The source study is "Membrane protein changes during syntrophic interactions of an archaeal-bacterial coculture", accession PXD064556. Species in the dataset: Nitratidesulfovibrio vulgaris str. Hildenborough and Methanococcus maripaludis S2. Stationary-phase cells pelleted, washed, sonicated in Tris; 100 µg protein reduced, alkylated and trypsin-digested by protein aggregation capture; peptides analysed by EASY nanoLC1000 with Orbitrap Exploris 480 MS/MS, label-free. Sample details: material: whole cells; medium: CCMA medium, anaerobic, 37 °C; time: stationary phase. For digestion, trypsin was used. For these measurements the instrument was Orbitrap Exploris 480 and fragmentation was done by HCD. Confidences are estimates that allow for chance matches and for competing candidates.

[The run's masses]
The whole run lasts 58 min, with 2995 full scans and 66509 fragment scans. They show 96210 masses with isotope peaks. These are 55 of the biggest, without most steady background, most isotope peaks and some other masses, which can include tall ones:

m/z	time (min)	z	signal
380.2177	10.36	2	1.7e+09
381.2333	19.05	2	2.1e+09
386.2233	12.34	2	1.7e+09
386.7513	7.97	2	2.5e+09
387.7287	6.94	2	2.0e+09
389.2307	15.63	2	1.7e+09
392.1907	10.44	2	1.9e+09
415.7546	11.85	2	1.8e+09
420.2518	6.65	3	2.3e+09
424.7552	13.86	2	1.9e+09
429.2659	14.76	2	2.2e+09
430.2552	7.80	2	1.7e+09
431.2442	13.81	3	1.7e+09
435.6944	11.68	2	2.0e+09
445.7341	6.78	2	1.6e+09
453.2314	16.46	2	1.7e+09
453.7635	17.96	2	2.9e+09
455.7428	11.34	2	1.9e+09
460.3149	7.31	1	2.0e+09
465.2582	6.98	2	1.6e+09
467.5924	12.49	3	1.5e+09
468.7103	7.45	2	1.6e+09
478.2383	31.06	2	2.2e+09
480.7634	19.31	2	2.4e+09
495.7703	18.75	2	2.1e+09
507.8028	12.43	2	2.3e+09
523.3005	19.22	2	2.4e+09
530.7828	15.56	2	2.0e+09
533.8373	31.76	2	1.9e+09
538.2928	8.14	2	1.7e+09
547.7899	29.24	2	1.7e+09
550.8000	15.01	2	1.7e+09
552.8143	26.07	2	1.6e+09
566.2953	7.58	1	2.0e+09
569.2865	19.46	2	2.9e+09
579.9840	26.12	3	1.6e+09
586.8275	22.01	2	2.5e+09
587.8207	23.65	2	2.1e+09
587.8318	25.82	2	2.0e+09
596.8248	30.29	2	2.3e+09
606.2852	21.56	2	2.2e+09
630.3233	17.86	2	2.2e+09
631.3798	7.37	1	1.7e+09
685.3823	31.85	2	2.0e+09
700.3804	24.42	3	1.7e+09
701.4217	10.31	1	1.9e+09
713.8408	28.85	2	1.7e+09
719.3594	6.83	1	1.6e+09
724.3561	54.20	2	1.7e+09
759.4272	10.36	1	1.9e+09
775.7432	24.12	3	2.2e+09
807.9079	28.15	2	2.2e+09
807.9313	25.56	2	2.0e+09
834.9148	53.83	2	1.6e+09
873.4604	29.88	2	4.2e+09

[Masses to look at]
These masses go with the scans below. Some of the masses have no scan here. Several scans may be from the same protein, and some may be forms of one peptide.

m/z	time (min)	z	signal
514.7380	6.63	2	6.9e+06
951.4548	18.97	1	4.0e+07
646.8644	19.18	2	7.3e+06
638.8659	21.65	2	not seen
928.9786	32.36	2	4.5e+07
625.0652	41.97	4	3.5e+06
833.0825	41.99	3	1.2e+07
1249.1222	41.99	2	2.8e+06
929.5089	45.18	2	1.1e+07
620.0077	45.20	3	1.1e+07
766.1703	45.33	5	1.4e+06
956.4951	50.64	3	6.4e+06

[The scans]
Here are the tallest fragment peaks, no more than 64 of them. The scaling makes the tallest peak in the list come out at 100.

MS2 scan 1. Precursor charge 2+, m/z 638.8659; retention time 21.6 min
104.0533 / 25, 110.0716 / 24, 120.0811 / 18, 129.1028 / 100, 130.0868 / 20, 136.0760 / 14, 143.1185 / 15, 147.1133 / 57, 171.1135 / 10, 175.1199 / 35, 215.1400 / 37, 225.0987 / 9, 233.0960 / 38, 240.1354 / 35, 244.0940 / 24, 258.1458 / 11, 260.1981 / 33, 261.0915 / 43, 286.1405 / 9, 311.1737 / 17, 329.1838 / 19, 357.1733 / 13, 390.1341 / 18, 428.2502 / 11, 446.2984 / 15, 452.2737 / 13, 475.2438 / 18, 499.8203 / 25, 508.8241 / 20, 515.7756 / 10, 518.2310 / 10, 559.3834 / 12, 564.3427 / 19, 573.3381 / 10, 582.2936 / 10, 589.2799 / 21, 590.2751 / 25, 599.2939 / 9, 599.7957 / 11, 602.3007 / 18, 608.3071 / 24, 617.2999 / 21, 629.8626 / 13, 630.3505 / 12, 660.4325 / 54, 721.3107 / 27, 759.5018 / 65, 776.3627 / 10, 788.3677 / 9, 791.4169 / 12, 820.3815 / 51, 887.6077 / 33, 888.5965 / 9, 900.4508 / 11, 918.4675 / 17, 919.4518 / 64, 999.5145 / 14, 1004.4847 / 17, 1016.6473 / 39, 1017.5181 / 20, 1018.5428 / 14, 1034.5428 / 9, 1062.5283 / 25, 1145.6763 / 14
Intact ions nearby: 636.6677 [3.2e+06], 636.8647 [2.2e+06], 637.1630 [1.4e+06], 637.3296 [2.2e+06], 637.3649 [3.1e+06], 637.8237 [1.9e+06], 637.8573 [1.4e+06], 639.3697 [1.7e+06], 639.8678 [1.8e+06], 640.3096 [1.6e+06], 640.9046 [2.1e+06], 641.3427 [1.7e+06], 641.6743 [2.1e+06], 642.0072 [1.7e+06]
Rank 1: MEEKVTLSVIK (confidence 99%)
Peak annotations:
y1 147.11
y2 260.20
y4 446.30
y5 559.38
y6 660.43
y7 759.50
y9 1016.65
y9++ 508.82
y10 1145.68
b2 261.09
b3 390.13
b4 518.23
b5 617.30
b8 918.47
y1-H2O 129.10
y1-NH3 130.09
y9-H2O++ 499.82
y10-H2O++ 564.34
b5-H2O 599.29
b8-H2O 900.45
b9-H2O 999.51
a2 233.10
precursor-H2O++ 629.86
precursor-NH3++ 630.35
int(TL) 215.14
int(EK-H2O) 240.14
int(EK) 258.15
immonium M 104.05
Probable second peptide in the scan: ADGIVVMDYHR/2 at m/z 638.31, with y1 175.12, b3 244.09, y3 475.24, y4 590.28, y5 721.31, y6 820.38, y7 919.45

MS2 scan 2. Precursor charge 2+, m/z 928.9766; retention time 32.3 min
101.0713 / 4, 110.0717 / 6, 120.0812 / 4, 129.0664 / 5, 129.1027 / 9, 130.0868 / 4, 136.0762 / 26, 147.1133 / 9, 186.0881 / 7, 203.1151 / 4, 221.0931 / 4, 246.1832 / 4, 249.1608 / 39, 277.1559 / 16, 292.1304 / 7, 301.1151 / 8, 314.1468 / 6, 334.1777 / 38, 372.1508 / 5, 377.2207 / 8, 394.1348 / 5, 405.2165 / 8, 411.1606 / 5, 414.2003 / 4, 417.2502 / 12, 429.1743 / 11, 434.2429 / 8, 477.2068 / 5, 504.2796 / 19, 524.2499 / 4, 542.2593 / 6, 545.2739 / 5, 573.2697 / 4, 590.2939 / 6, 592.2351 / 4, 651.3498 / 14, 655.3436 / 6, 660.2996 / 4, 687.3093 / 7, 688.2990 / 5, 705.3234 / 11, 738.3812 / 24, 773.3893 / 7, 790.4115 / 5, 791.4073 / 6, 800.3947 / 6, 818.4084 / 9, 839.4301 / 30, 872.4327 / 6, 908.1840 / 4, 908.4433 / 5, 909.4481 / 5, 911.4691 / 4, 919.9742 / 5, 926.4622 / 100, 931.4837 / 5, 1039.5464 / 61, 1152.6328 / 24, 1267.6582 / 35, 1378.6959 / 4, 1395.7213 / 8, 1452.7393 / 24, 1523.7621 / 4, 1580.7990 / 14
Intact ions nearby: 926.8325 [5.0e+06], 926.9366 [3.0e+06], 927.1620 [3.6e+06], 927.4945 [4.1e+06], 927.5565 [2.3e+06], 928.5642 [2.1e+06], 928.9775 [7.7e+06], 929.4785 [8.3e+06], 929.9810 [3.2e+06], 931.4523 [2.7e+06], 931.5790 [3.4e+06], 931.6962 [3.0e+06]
Rank 1: LYGAGQDLLSTSFSGNVK (confidence 99%)
Peak annotations:
y1 147.11
y2 246.18
y4 417.25
y5 504.28
y6 651.35
y7 738.38
y8 839.43
y9 926.46
y10 1039.55
y11 1152.63
y12 1267.66
y13 1395.72
y14 1452.74
y16 1580.80
y17++ 872.43
b2 277.16
b3 334.18
b4 405.22
b6 590.29
b7 705.32
b8 818.41
b9 931.48
y1-H2O 129.10
y1-NH3 130.09
y9-H2O 908.44
y13-NH3 1378.70
b6-NH3 573.27
b7-H2O 687.31
b7-NH3 688.30
b8-H2O 800.39
a2 249.16
a4 377.22
a8 790.41
precursor-H2O++ 919.97
int(GA) 129.07
int(GQ) 186.09
int(YG) 221.09
int(YGA) 292.13
int(GQD) 301.12
int(GAGQ) 314.15
int(AGQD) 372.15
int(GQDL) 414.20
immonium Q 101.07
immonium F 120.08
immonium Y 136.08
y9-H2O 13C 909.45

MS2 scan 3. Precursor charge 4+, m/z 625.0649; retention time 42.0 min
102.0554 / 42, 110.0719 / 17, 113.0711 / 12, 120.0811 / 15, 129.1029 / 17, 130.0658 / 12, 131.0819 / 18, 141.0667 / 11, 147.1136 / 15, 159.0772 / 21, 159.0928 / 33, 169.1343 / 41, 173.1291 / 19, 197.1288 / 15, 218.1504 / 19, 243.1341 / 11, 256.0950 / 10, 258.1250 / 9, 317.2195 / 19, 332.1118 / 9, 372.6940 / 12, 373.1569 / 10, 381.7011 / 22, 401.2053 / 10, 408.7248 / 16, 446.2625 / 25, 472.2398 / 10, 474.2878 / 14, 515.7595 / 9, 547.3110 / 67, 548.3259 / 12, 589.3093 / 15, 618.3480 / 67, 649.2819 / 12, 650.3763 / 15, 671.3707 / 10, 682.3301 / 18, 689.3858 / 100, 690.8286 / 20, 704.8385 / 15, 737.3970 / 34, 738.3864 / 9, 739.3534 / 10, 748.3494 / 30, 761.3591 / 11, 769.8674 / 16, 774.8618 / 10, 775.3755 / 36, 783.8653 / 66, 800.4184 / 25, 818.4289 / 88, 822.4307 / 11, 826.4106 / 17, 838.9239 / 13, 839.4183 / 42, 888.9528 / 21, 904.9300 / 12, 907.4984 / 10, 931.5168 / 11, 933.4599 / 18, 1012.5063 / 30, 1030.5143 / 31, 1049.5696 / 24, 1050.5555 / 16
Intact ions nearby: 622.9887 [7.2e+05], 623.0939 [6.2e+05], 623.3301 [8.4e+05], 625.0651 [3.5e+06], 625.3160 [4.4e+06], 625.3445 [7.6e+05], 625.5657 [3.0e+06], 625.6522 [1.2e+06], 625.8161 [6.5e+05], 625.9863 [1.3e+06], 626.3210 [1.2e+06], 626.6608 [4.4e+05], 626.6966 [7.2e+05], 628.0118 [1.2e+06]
Rank 1: GTDNEEVHKLAWDALEAATEVAK (confidence 99%)
Peak annotations:
y1 147.11
y2 218.15
y3 317.22
y4 446.26
y5 547.31
y6 618.35
y7 689.39
y8 818.43
y9 931.52
b2 159.08
b12++ 690.83
b13++ 748.35
b14++ 783.87
b16++ 904.93
y1-H2O 129.10
y7-H2O 671.37
y8-H2O 800.42
y8-NH3++ 401.21
b2-H2O 141.07
b3-H2O 256.10
b14-H2O++ 774.86
a2 131.08
int(LE) 243.13
int(AW) 258.13
immonium E 102.06
immonium H 110.07
immonium W 159.09

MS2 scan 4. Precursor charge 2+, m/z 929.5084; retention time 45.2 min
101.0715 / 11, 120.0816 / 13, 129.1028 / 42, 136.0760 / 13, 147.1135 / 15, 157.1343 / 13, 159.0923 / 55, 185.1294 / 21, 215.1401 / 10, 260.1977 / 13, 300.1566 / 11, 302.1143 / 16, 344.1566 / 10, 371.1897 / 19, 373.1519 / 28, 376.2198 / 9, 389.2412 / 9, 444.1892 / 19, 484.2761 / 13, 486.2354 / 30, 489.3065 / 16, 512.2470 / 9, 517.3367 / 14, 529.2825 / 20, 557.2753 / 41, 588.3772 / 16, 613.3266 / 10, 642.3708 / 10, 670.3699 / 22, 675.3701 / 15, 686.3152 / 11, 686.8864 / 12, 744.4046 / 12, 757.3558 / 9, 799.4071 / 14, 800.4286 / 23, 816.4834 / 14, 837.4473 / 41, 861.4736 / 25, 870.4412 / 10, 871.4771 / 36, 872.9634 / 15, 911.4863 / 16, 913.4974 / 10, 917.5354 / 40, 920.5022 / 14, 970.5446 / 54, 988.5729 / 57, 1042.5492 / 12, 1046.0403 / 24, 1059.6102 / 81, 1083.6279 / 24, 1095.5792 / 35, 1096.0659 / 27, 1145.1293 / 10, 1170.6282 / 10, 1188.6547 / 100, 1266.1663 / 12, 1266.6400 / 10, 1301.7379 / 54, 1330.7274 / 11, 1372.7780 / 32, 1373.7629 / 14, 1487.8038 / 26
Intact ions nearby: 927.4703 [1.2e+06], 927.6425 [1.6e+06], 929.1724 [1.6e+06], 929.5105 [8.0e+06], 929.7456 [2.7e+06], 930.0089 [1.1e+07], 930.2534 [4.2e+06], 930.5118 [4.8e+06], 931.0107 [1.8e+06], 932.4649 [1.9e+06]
Rank 1: LAWDALEAATEVAKELK (confidence 99%)
Peak annotations:
y1 147.11
y2 260.20
y3 389.24
y4 517.34
y5 588.38
y7 816.48
y8 917.54
y9 988.57
y10 1059.61
y11 1188.65
y12 1301.74
y13 1372.78
y13++ 686.89
y14 1487.80
y14++ 744.40
y15++ 837.45
y16++ 872.96
b2 185.13
b4 486.24
b5 557.28
b7 799.41
b8 870.44
y1-H2O 129.10
y12-H2O++ 642.37
a2 157.13
a5 529.28
precursor-H2O++ 920.50
int(DAL) 300.16
int(WD) 302.11
int(AWD) 373.15
int(AWDA) 444.19
immonium W 159.09
Probable second peptide in the scan: KAMLQDIAVLTGGQVVSEDMGIKLENISVADLGTAK/4 at m/z 929.50, with y4 376.22, y5 489.31, y7 675.37, y9 861.47, b8 871.48, b9 970.54, b10 1083.63, y13 1330.73

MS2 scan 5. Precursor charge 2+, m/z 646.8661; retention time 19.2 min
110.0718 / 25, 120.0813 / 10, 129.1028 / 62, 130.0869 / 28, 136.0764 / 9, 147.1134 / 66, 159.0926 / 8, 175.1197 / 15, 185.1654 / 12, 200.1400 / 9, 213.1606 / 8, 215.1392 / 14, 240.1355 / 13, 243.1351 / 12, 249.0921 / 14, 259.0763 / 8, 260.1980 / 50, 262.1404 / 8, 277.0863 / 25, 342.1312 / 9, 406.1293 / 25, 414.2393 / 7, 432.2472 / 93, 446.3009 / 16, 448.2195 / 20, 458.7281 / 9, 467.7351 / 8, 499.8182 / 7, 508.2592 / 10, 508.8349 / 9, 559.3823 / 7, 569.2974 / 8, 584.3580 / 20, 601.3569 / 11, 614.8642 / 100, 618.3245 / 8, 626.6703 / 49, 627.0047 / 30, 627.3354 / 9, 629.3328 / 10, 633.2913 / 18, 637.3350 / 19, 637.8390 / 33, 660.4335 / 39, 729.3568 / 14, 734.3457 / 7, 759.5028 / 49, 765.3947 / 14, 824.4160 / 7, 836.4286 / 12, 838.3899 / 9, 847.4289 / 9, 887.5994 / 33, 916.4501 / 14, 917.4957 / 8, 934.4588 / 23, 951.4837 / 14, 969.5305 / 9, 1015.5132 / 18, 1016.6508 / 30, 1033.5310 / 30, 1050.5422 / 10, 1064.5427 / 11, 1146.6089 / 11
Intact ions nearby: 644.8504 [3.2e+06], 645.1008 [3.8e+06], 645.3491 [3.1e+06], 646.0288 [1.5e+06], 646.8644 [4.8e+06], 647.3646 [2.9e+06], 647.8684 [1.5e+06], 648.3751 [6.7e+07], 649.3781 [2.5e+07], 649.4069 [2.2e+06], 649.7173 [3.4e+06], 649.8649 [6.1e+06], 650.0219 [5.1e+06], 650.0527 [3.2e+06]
Against scan 1, the neutral mass is about 16.00 Da heavier. The peaks in common include that scan's y1, y2, y4, y5, y6, y7 and y9. Shifted by that mass: scan 1's b2 to 277.09, b3 to 406.13, b5 to 633.29, b8 to 934.46.
Rank 1: M(ox)EEKVTLSVIK (confidence 99%)
Peak annotations:
y1 147.11
y2 260.20
y4 446.30
y5 559.38
y6 660.43
y7 759.50
y8 887.60
y9 1016.65
b2 277.09
b3 406.13
b5 633.29
b6 734.35
b7 847.43
b8 934.46
b8++ 467.74
b9 1033.53
b10 1146.61
y1-H2O 129.10
y1-NH3 130.09
y9-H2O++ 499.82
b2-H2O 259.08
b3-CH4SO 342.13
b5-CH4SO 569.30
b8-H2O 916.45
b8-H2O++ 458.73
b9-CH4SO 969.53
b9-H2O 1015.51
b9-H2O++ 508.26
a2 249.09
precursor-CH4SO++ 614.86
int(VI-CO) 185.17
int(VI) 213.16
int(TL) 215.14

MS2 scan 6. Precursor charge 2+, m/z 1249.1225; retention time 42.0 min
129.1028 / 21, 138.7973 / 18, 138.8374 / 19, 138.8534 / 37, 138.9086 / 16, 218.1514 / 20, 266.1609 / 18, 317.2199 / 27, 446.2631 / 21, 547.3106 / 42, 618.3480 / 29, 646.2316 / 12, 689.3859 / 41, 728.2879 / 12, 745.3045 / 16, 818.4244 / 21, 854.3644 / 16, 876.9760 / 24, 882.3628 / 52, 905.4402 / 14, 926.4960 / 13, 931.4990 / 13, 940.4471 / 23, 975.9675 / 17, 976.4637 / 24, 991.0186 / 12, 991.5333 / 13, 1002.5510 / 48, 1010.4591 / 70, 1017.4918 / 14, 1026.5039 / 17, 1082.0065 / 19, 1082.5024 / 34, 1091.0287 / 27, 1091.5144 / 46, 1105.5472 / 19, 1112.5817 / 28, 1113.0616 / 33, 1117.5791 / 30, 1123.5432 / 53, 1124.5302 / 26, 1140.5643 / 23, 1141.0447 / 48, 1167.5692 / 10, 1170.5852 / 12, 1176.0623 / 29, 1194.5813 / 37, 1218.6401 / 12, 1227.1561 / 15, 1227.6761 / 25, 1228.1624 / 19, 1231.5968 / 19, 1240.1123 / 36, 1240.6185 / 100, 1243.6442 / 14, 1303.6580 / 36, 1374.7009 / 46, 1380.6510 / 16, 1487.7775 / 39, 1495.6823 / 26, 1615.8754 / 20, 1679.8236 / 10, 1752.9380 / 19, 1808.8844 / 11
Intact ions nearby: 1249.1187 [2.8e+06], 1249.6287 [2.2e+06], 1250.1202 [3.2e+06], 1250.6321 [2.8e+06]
Same neutral mass as scan 3, in a different charge state and at about the same time. Recurring here: that scan's y2, y3, y4, y5, y6, y7 and y8.
Rank 1: GTDNEEVHKLAWDALEAATEVAK (confidence 99%)
Peak annotations:
y2 218.15
y3 317.22
y4 446.26
y5 547.31
y6 618.35
y7 689.39
y8 818.42
y10 1002.55
y11 1117.58
y12 1303.66
y13 1374.70
y14 1487.78
y15 1615.88
y16 1752.94
y16++ 876.98
y17++ 926.50
y18++ 991.02
y20++ 1112.58
b6 646.23
b7 745.30
b8 882.36
b9 1010.46
b10 1123.54
b11 1194.58
b12 1380.65
b13 1495.68
b15 1679.82
b17++ 940.45
b18++ 975.97
b19++ 1026.50
b22++ 1176.06
y1-H2O 129.10
b19-H2O++ 1017.49
b20-H2O++ 1082.01
b20-NH3++ 1082.50
a8 854.36
precursor-H2O++ 1240.11
precursor-NH3++ 1240.62
int(HK) 266.16
b18++ 13C 976.46

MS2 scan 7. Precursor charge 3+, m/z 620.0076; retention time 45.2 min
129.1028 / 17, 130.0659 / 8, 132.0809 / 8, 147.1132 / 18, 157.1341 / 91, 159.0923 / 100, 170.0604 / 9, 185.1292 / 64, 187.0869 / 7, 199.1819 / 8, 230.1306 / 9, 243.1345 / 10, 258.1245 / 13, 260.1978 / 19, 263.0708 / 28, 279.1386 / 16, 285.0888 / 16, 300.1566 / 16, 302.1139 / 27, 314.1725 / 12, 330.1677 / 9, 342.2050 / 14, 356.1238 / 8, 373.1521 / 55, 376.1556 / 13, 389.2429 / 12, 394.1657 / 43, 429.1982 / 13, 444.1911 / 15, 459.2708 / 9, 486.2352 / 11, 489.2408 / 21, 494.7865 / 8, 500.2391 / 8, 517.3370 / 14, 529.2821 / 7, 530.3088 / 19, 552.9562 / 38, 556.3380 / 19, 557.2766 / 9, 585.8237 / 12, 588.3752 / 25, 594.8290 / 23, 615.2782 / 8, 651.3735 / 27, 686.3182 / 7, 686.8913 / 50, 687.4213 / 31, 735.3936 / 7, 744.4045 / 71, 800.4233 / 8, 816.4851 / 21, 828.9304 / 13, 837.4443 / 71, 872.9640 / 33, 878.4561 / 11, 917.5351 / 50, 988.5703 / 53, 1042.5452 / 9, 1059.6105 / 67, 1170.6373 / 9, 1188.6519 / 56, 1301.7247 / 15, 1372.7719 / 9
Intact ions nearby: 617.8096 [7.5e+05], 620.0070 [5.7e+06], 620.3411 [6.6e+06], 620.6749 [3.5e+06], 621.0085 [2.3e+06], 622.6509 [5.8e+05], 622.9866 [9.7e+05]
The same neutral mass as scan 4, at another charge and at about the same time. The peaks in common include that scan's y9, y10, y11, y13, y13++, y14++, y15++ and y16++.
Rank 1: LAWDALEAATEVAKELK (confidence 99%)
Peak annotations:
y1 147.11
y2 260.20
y3 389.24
y4 517.34
y5 588.38
y7 816.49
y8 917.54
y8++ 459.27
y9 988.57
y9++ 494.79
y10 1059.61
y10++ 530.31
y11 1188.65
y11++ 594.83
y12++ 651.37
y13 1372.77
y13++ 686.89
y14++ 744.40
y15++ 837.44
y16++ 872.96
b2 185.13
b4 486.24
b5 557.28
b14++ 735.39
y1-H2O 129.10
y11-H2O 1170.64
y11-H2O++ 585.82
y15-NH3++ 828.93
a2 157.13
a5 529.28
int(AW-CO) 230.13
int(LE) 243.13
int(AW) 258.12
int(DAL) 300.16
int(WD) 302.11
int(ALE) 314.17
int(TEV) 330.17
int(AWD) 373.15
int(DALE) 429.20
int(AWDA) 444.19
immonium W 159.09

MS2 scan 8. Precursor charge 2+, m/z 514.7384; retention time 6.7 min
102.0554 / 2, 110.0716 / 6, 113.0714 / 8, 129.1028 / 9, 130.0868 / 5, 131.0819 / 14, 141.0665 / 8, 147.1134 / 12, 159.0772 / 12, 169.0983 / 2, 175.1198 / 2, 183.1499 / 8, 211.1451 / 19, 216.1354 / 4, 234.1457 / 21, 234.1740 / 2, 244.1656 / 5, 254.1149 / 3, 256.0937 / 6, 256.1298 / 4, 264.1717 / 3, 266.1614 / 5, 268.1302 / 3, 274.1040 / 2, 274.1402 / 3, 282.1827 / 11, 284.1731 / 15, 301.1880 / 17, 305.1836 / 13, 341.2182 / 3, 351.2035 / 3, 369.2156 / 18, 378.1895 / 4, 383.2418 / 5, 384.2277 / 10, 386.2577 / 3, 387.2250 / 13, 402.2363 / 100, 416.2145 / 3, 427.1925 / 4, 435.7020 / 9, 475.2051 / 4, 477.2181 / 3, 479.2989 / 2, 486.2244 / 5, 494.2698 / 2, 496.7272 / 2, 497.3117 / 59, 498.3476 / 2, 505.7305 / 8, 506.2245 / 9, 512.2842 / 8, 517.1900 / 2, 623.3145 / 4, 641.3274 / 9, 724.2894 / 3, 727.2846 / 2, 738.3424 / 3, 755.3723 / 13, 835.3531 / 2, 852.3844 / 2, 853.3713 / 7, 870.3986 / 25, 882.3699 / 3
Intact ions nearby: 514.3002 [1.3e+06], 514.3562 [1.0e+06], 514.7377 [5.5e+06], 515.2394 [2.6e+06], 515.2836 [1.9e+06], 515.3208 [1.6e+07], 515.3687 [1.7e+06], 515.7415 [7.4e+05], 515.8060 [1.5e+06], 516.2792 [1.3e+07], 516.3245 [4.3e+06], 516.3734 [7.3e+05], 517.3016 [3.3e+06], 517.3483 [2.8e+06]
Compared with scan 6, the neutral mass is about 1468.77 Da lighter. The peaks in common include scan 6's b8. Shifted by that mass, divided by the ion's charge: that scan's y16 to 284.17 (y2 here), y20++ to 378.19 (y6++ here).
Rank 1: GTDNEEVHK (confidence 99%)
Peak annotations:
y1 147.11
y2 284.17
y3 383.24
y4 512.28
y5 641.33
y6 755.37
y6++ 378.19
y7 870.40
y7++ 435.70
y8++ 486.22
b2 159.08
b3 274.10
b5 517.19
b8 882.37
y1-H2O 129.10
y1-NH3 130.09
y2-H2O 266.16
y4-H2O 494.27
y5-H2O 623.31
y6-NH3 738.34
y7-H2O 852.38
y7-NH3 853.37
y7-NH3++ 427.19
y8-H2O++ 477.22
b2-H2O 141.07
b3-H2O 256.09
a2 131.08
precursor-H2O++ 505.73
precursor-NH3++ 506.22
immonium E 102.06
immonium H 110.07

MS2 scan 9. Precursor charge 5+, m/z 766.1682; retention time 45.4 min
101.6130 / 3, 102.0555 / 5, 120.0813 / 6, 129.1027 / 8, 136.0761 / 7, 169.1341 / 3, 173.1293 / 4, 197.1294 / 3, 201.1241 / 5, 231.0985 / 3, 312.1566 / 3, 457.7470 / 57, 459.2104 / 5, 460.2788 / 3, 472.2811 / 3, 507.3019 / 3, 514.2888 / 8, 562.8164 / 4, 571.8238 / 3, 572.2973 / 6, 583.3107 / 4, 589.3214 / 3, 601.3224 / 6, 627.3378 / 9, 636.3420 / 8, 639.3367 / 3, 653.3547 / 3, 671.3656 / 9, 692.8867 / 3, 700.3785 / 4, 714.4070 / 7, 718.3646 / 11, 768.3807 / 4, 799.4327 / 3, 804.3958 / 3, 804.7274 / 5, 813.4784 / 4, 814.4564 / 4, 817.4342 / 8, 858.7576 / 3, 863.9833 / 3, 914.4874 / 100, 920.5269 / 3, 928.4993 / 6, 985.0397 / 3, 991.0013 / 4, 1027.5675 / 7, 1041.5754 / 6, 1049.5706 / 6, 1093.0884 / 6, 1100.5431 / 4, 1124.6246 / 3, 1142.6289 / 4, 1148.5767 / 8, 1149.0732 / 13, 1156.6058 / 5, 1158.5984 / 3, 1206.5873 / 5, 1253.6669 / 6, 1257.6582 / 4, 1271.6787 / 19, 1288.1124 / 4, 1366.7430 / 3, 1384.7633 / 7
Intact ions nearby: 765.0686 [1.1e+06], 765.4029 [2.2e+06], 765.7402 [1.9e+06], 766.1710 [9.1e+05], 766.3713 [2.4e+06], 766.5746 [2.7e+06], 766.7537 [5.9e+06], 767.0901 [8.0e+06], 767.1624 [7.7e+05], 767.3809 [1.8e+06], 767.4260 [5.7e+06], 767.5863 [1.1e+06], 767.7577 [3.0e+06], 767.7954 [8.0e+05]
Rank 1: unassigned
Several fragments fit a peptide of similar m/z: LSEELVKELTELPVEELAEK/3 at m/z 766.75, with b2 201.12, b4 459.21, y4 460.28, y5 589.32, b6 671.37, y6 718.36, y7 817.43, y8 914.49, b8 928.50, y9 1027.57, b9 1041.58, b10 1142.63, y10 1156.61, y11 1257.66, b11 1271.68, b12 1384.76

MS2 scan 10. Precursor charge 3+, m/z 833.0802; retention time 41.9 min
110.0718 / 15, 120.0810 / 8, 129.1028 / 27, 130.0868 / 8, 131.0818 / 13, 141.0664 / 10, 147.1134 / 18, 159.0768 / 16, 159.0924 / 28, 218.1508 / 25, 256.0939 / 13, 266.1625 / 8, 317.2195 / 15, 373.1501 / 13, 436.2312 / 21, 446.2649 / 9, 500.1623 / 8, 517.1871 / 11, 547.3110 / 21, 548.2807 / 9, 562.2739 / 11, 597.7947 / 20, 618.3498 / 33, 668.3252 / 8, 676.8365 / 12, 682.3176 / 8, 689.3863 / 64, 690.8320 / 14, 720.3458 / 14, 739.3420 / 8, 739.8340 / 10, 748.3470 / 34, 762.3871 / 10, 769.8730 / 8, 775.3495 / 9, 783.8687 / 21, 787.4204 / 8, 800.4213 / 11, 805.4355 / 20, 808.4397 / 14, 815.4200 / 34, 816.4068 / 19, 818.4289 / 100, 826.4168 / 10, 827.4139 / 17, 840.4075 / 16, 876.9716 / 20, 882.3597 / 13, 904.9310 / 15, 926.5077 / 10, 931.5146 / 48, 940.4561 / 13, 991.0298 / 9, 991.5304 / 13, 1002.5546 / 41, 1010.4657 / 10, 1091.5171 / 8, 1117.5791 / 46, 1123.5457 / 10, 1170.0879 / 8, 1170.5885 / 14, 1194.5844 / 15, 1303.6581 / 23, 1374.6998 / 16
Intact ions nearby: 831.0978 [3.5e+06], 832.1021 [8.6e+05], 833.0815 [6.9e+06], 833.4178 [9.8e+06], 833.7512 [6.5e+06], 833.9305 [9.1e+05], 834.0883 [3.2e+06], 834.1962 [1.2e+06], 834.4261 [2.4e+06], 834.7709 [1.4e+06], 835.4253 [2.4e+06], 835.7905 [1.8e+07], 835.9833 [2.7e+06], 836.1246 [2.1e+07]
The same neutral mass as scan 6, in a different charge state and at about the same time. Shared peaks include that scan's y8, y10, y11, y12, y13, y16++, y17++ and y18++.
Rank 1: GTDNEEVHKLAWDALEAATEVAK (confidence 99%)
Peak annotations:
y1 147.11
y2 218.15
y3 317.22
y4 446.26
y5 547.31
y6 618.35
y7 689.39
y8 818.43
y9 931.51
y10 1002.55
y11 1117.58
y12 1303.66
y13 1374.70
y15++ 808.44
y16++ 876.97
y17++ 926.51
y18++ 991.03
y21++ 1170.09
b2 159.08
b5 517.19
b8 882.36
b9 1010.47
b10 1123.55
b10++ 562.27
b11 1194.58
b11++ 597.79
b12++ 690.83
b13++ 748.35
b14++ 783.87
b15++ 840.41
b16++ 904.93
b17++ 940.46
y1-H2O 129.10
y1-NH3 130.09
y8-H2O 800.42
b2-H2O 141.07
b3-H2O 256.09
b5-NH3 500.16
b12-NH3++ 682.32
b13-H2O++ 739.34
b13-NH3++ 739.83
b14-NH3++ 775.35
a2 131.08
precursor-NH3+++ 827.41
int(HK) 266.16
int(AWD) 373.15
immonium H 110.07
immonium W 159.09
y18++ 13C 991.53
y21++ 13C 1170.59

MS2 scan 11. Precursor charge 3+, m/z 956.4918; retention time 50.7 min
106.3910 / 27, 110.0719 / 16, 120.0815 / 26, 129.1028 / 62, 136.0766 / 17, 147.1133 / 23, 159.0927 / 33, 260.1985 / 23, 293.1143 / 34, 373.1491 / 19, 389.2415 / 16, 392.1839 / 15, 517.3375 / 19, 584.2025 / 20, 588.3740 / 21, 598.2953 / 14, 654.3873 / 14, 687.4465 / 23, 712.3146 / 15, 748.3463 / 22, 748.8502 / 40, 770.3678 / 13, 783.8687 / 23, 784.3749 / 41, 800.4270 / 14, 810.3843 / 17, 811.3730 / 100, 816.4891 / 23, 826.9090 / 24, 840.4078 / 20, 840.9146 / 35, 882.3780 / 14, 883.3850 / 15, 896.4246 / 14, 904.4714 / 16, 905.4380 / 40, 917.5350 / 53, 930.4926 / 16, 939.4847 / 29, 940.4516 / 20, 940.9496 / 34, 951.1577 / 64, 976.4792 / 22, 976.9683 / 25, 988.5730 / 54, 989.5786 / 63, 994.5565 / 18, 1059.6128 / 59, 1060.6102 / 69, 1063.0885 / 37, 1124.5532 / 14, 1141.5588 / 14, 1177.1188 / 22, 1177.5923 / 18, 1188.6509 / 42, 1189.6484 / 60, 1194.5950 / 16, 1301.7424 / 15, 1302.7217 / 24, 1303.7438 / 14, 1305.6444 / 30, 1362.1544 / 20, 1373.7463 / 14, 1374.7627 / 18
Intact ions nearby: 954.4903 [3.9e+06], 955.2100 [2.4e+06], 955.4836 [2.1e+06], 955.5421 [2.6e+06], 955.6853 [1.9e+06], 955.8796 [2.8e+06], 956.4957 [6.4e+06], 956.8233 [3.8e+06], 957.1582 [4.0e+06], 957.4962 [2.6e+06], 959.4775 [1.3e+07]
Against scan 3, this peptide measures about 370.22 Da heavier. Recurring here: that scan's b13++, b14++ and y1. Moved by the same mass: that scan's y2 to 588.37 (y5 here), y3 to 687.45 (y6 here), y4 to 816.49 (y7 here), y5 to 917.54 (y8 here), y6 to 988.57 (y9 here).
Rank 1: GTDNEEVHKLAWDALEAATEVAKELK (confidence 99%)
Peak annotations:
y1 147.11
y2 260.20
y3 389.24
y4 517.34
y5 588.37
y6 687.45
y7 816.49
y8 917.54
y9 988.57
y10 1059.61
y11 1188.65
y12 1301.74
b11 1194.60
b13++ 748.35
b14++ 783.87
b15++ 840.41
b17++ 940.45
y1-H2O 129.10
b16-NH3++ 896.42
immonium H 110.07
immonium W 159.09
b13++ 13C 748.85
b14++ 13C 784.37
b15++ 13C 840.91
b17++ 13C 940.95
y9 13C 989.58
y10 13C 1060.61
y11 13C 1189.65

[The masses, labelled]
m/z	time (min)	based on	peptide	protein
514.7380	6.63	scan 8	GTDNEEVHK	fbp
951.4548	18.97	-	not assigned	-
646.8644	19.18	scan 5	M(ox)EEKVTLSVIK	fbp
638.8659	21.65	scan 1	MEEKVTLSVIK	fbp
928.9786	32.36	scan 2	LYGAGQDLLSTSFSGNVK	fbp
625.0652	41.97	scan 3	GTDNEEVHKLAWDALEAATEVAK	fbp
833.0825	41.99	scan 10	GTDNEEVHKLAWDALEAATEVAK	fbp
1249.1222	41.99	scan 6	GTDNEEVHKLAWDALEAATEVAK	fbp
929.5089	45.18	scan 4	LAWDALEAATEVAKELK	fbp
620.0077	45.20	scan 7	LAWDALEAATEVAKELK	fbp
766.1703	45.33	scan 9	not assigned	-
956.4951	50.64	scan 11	GTDNEEVHKLAWDALEAATEVAKELK	fbp

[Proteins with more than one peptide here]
- Scans 1, 2, 3, 4, 5, 6, 7, 8, 10 and 11: 6 peptides of Fructose-1,6-bisphosphate aldolase/phosphatase (fbp, Q6M0F4, Methanococcus maripaludis). These scans cover residues 1-11 and 64-107 of its 383 residues.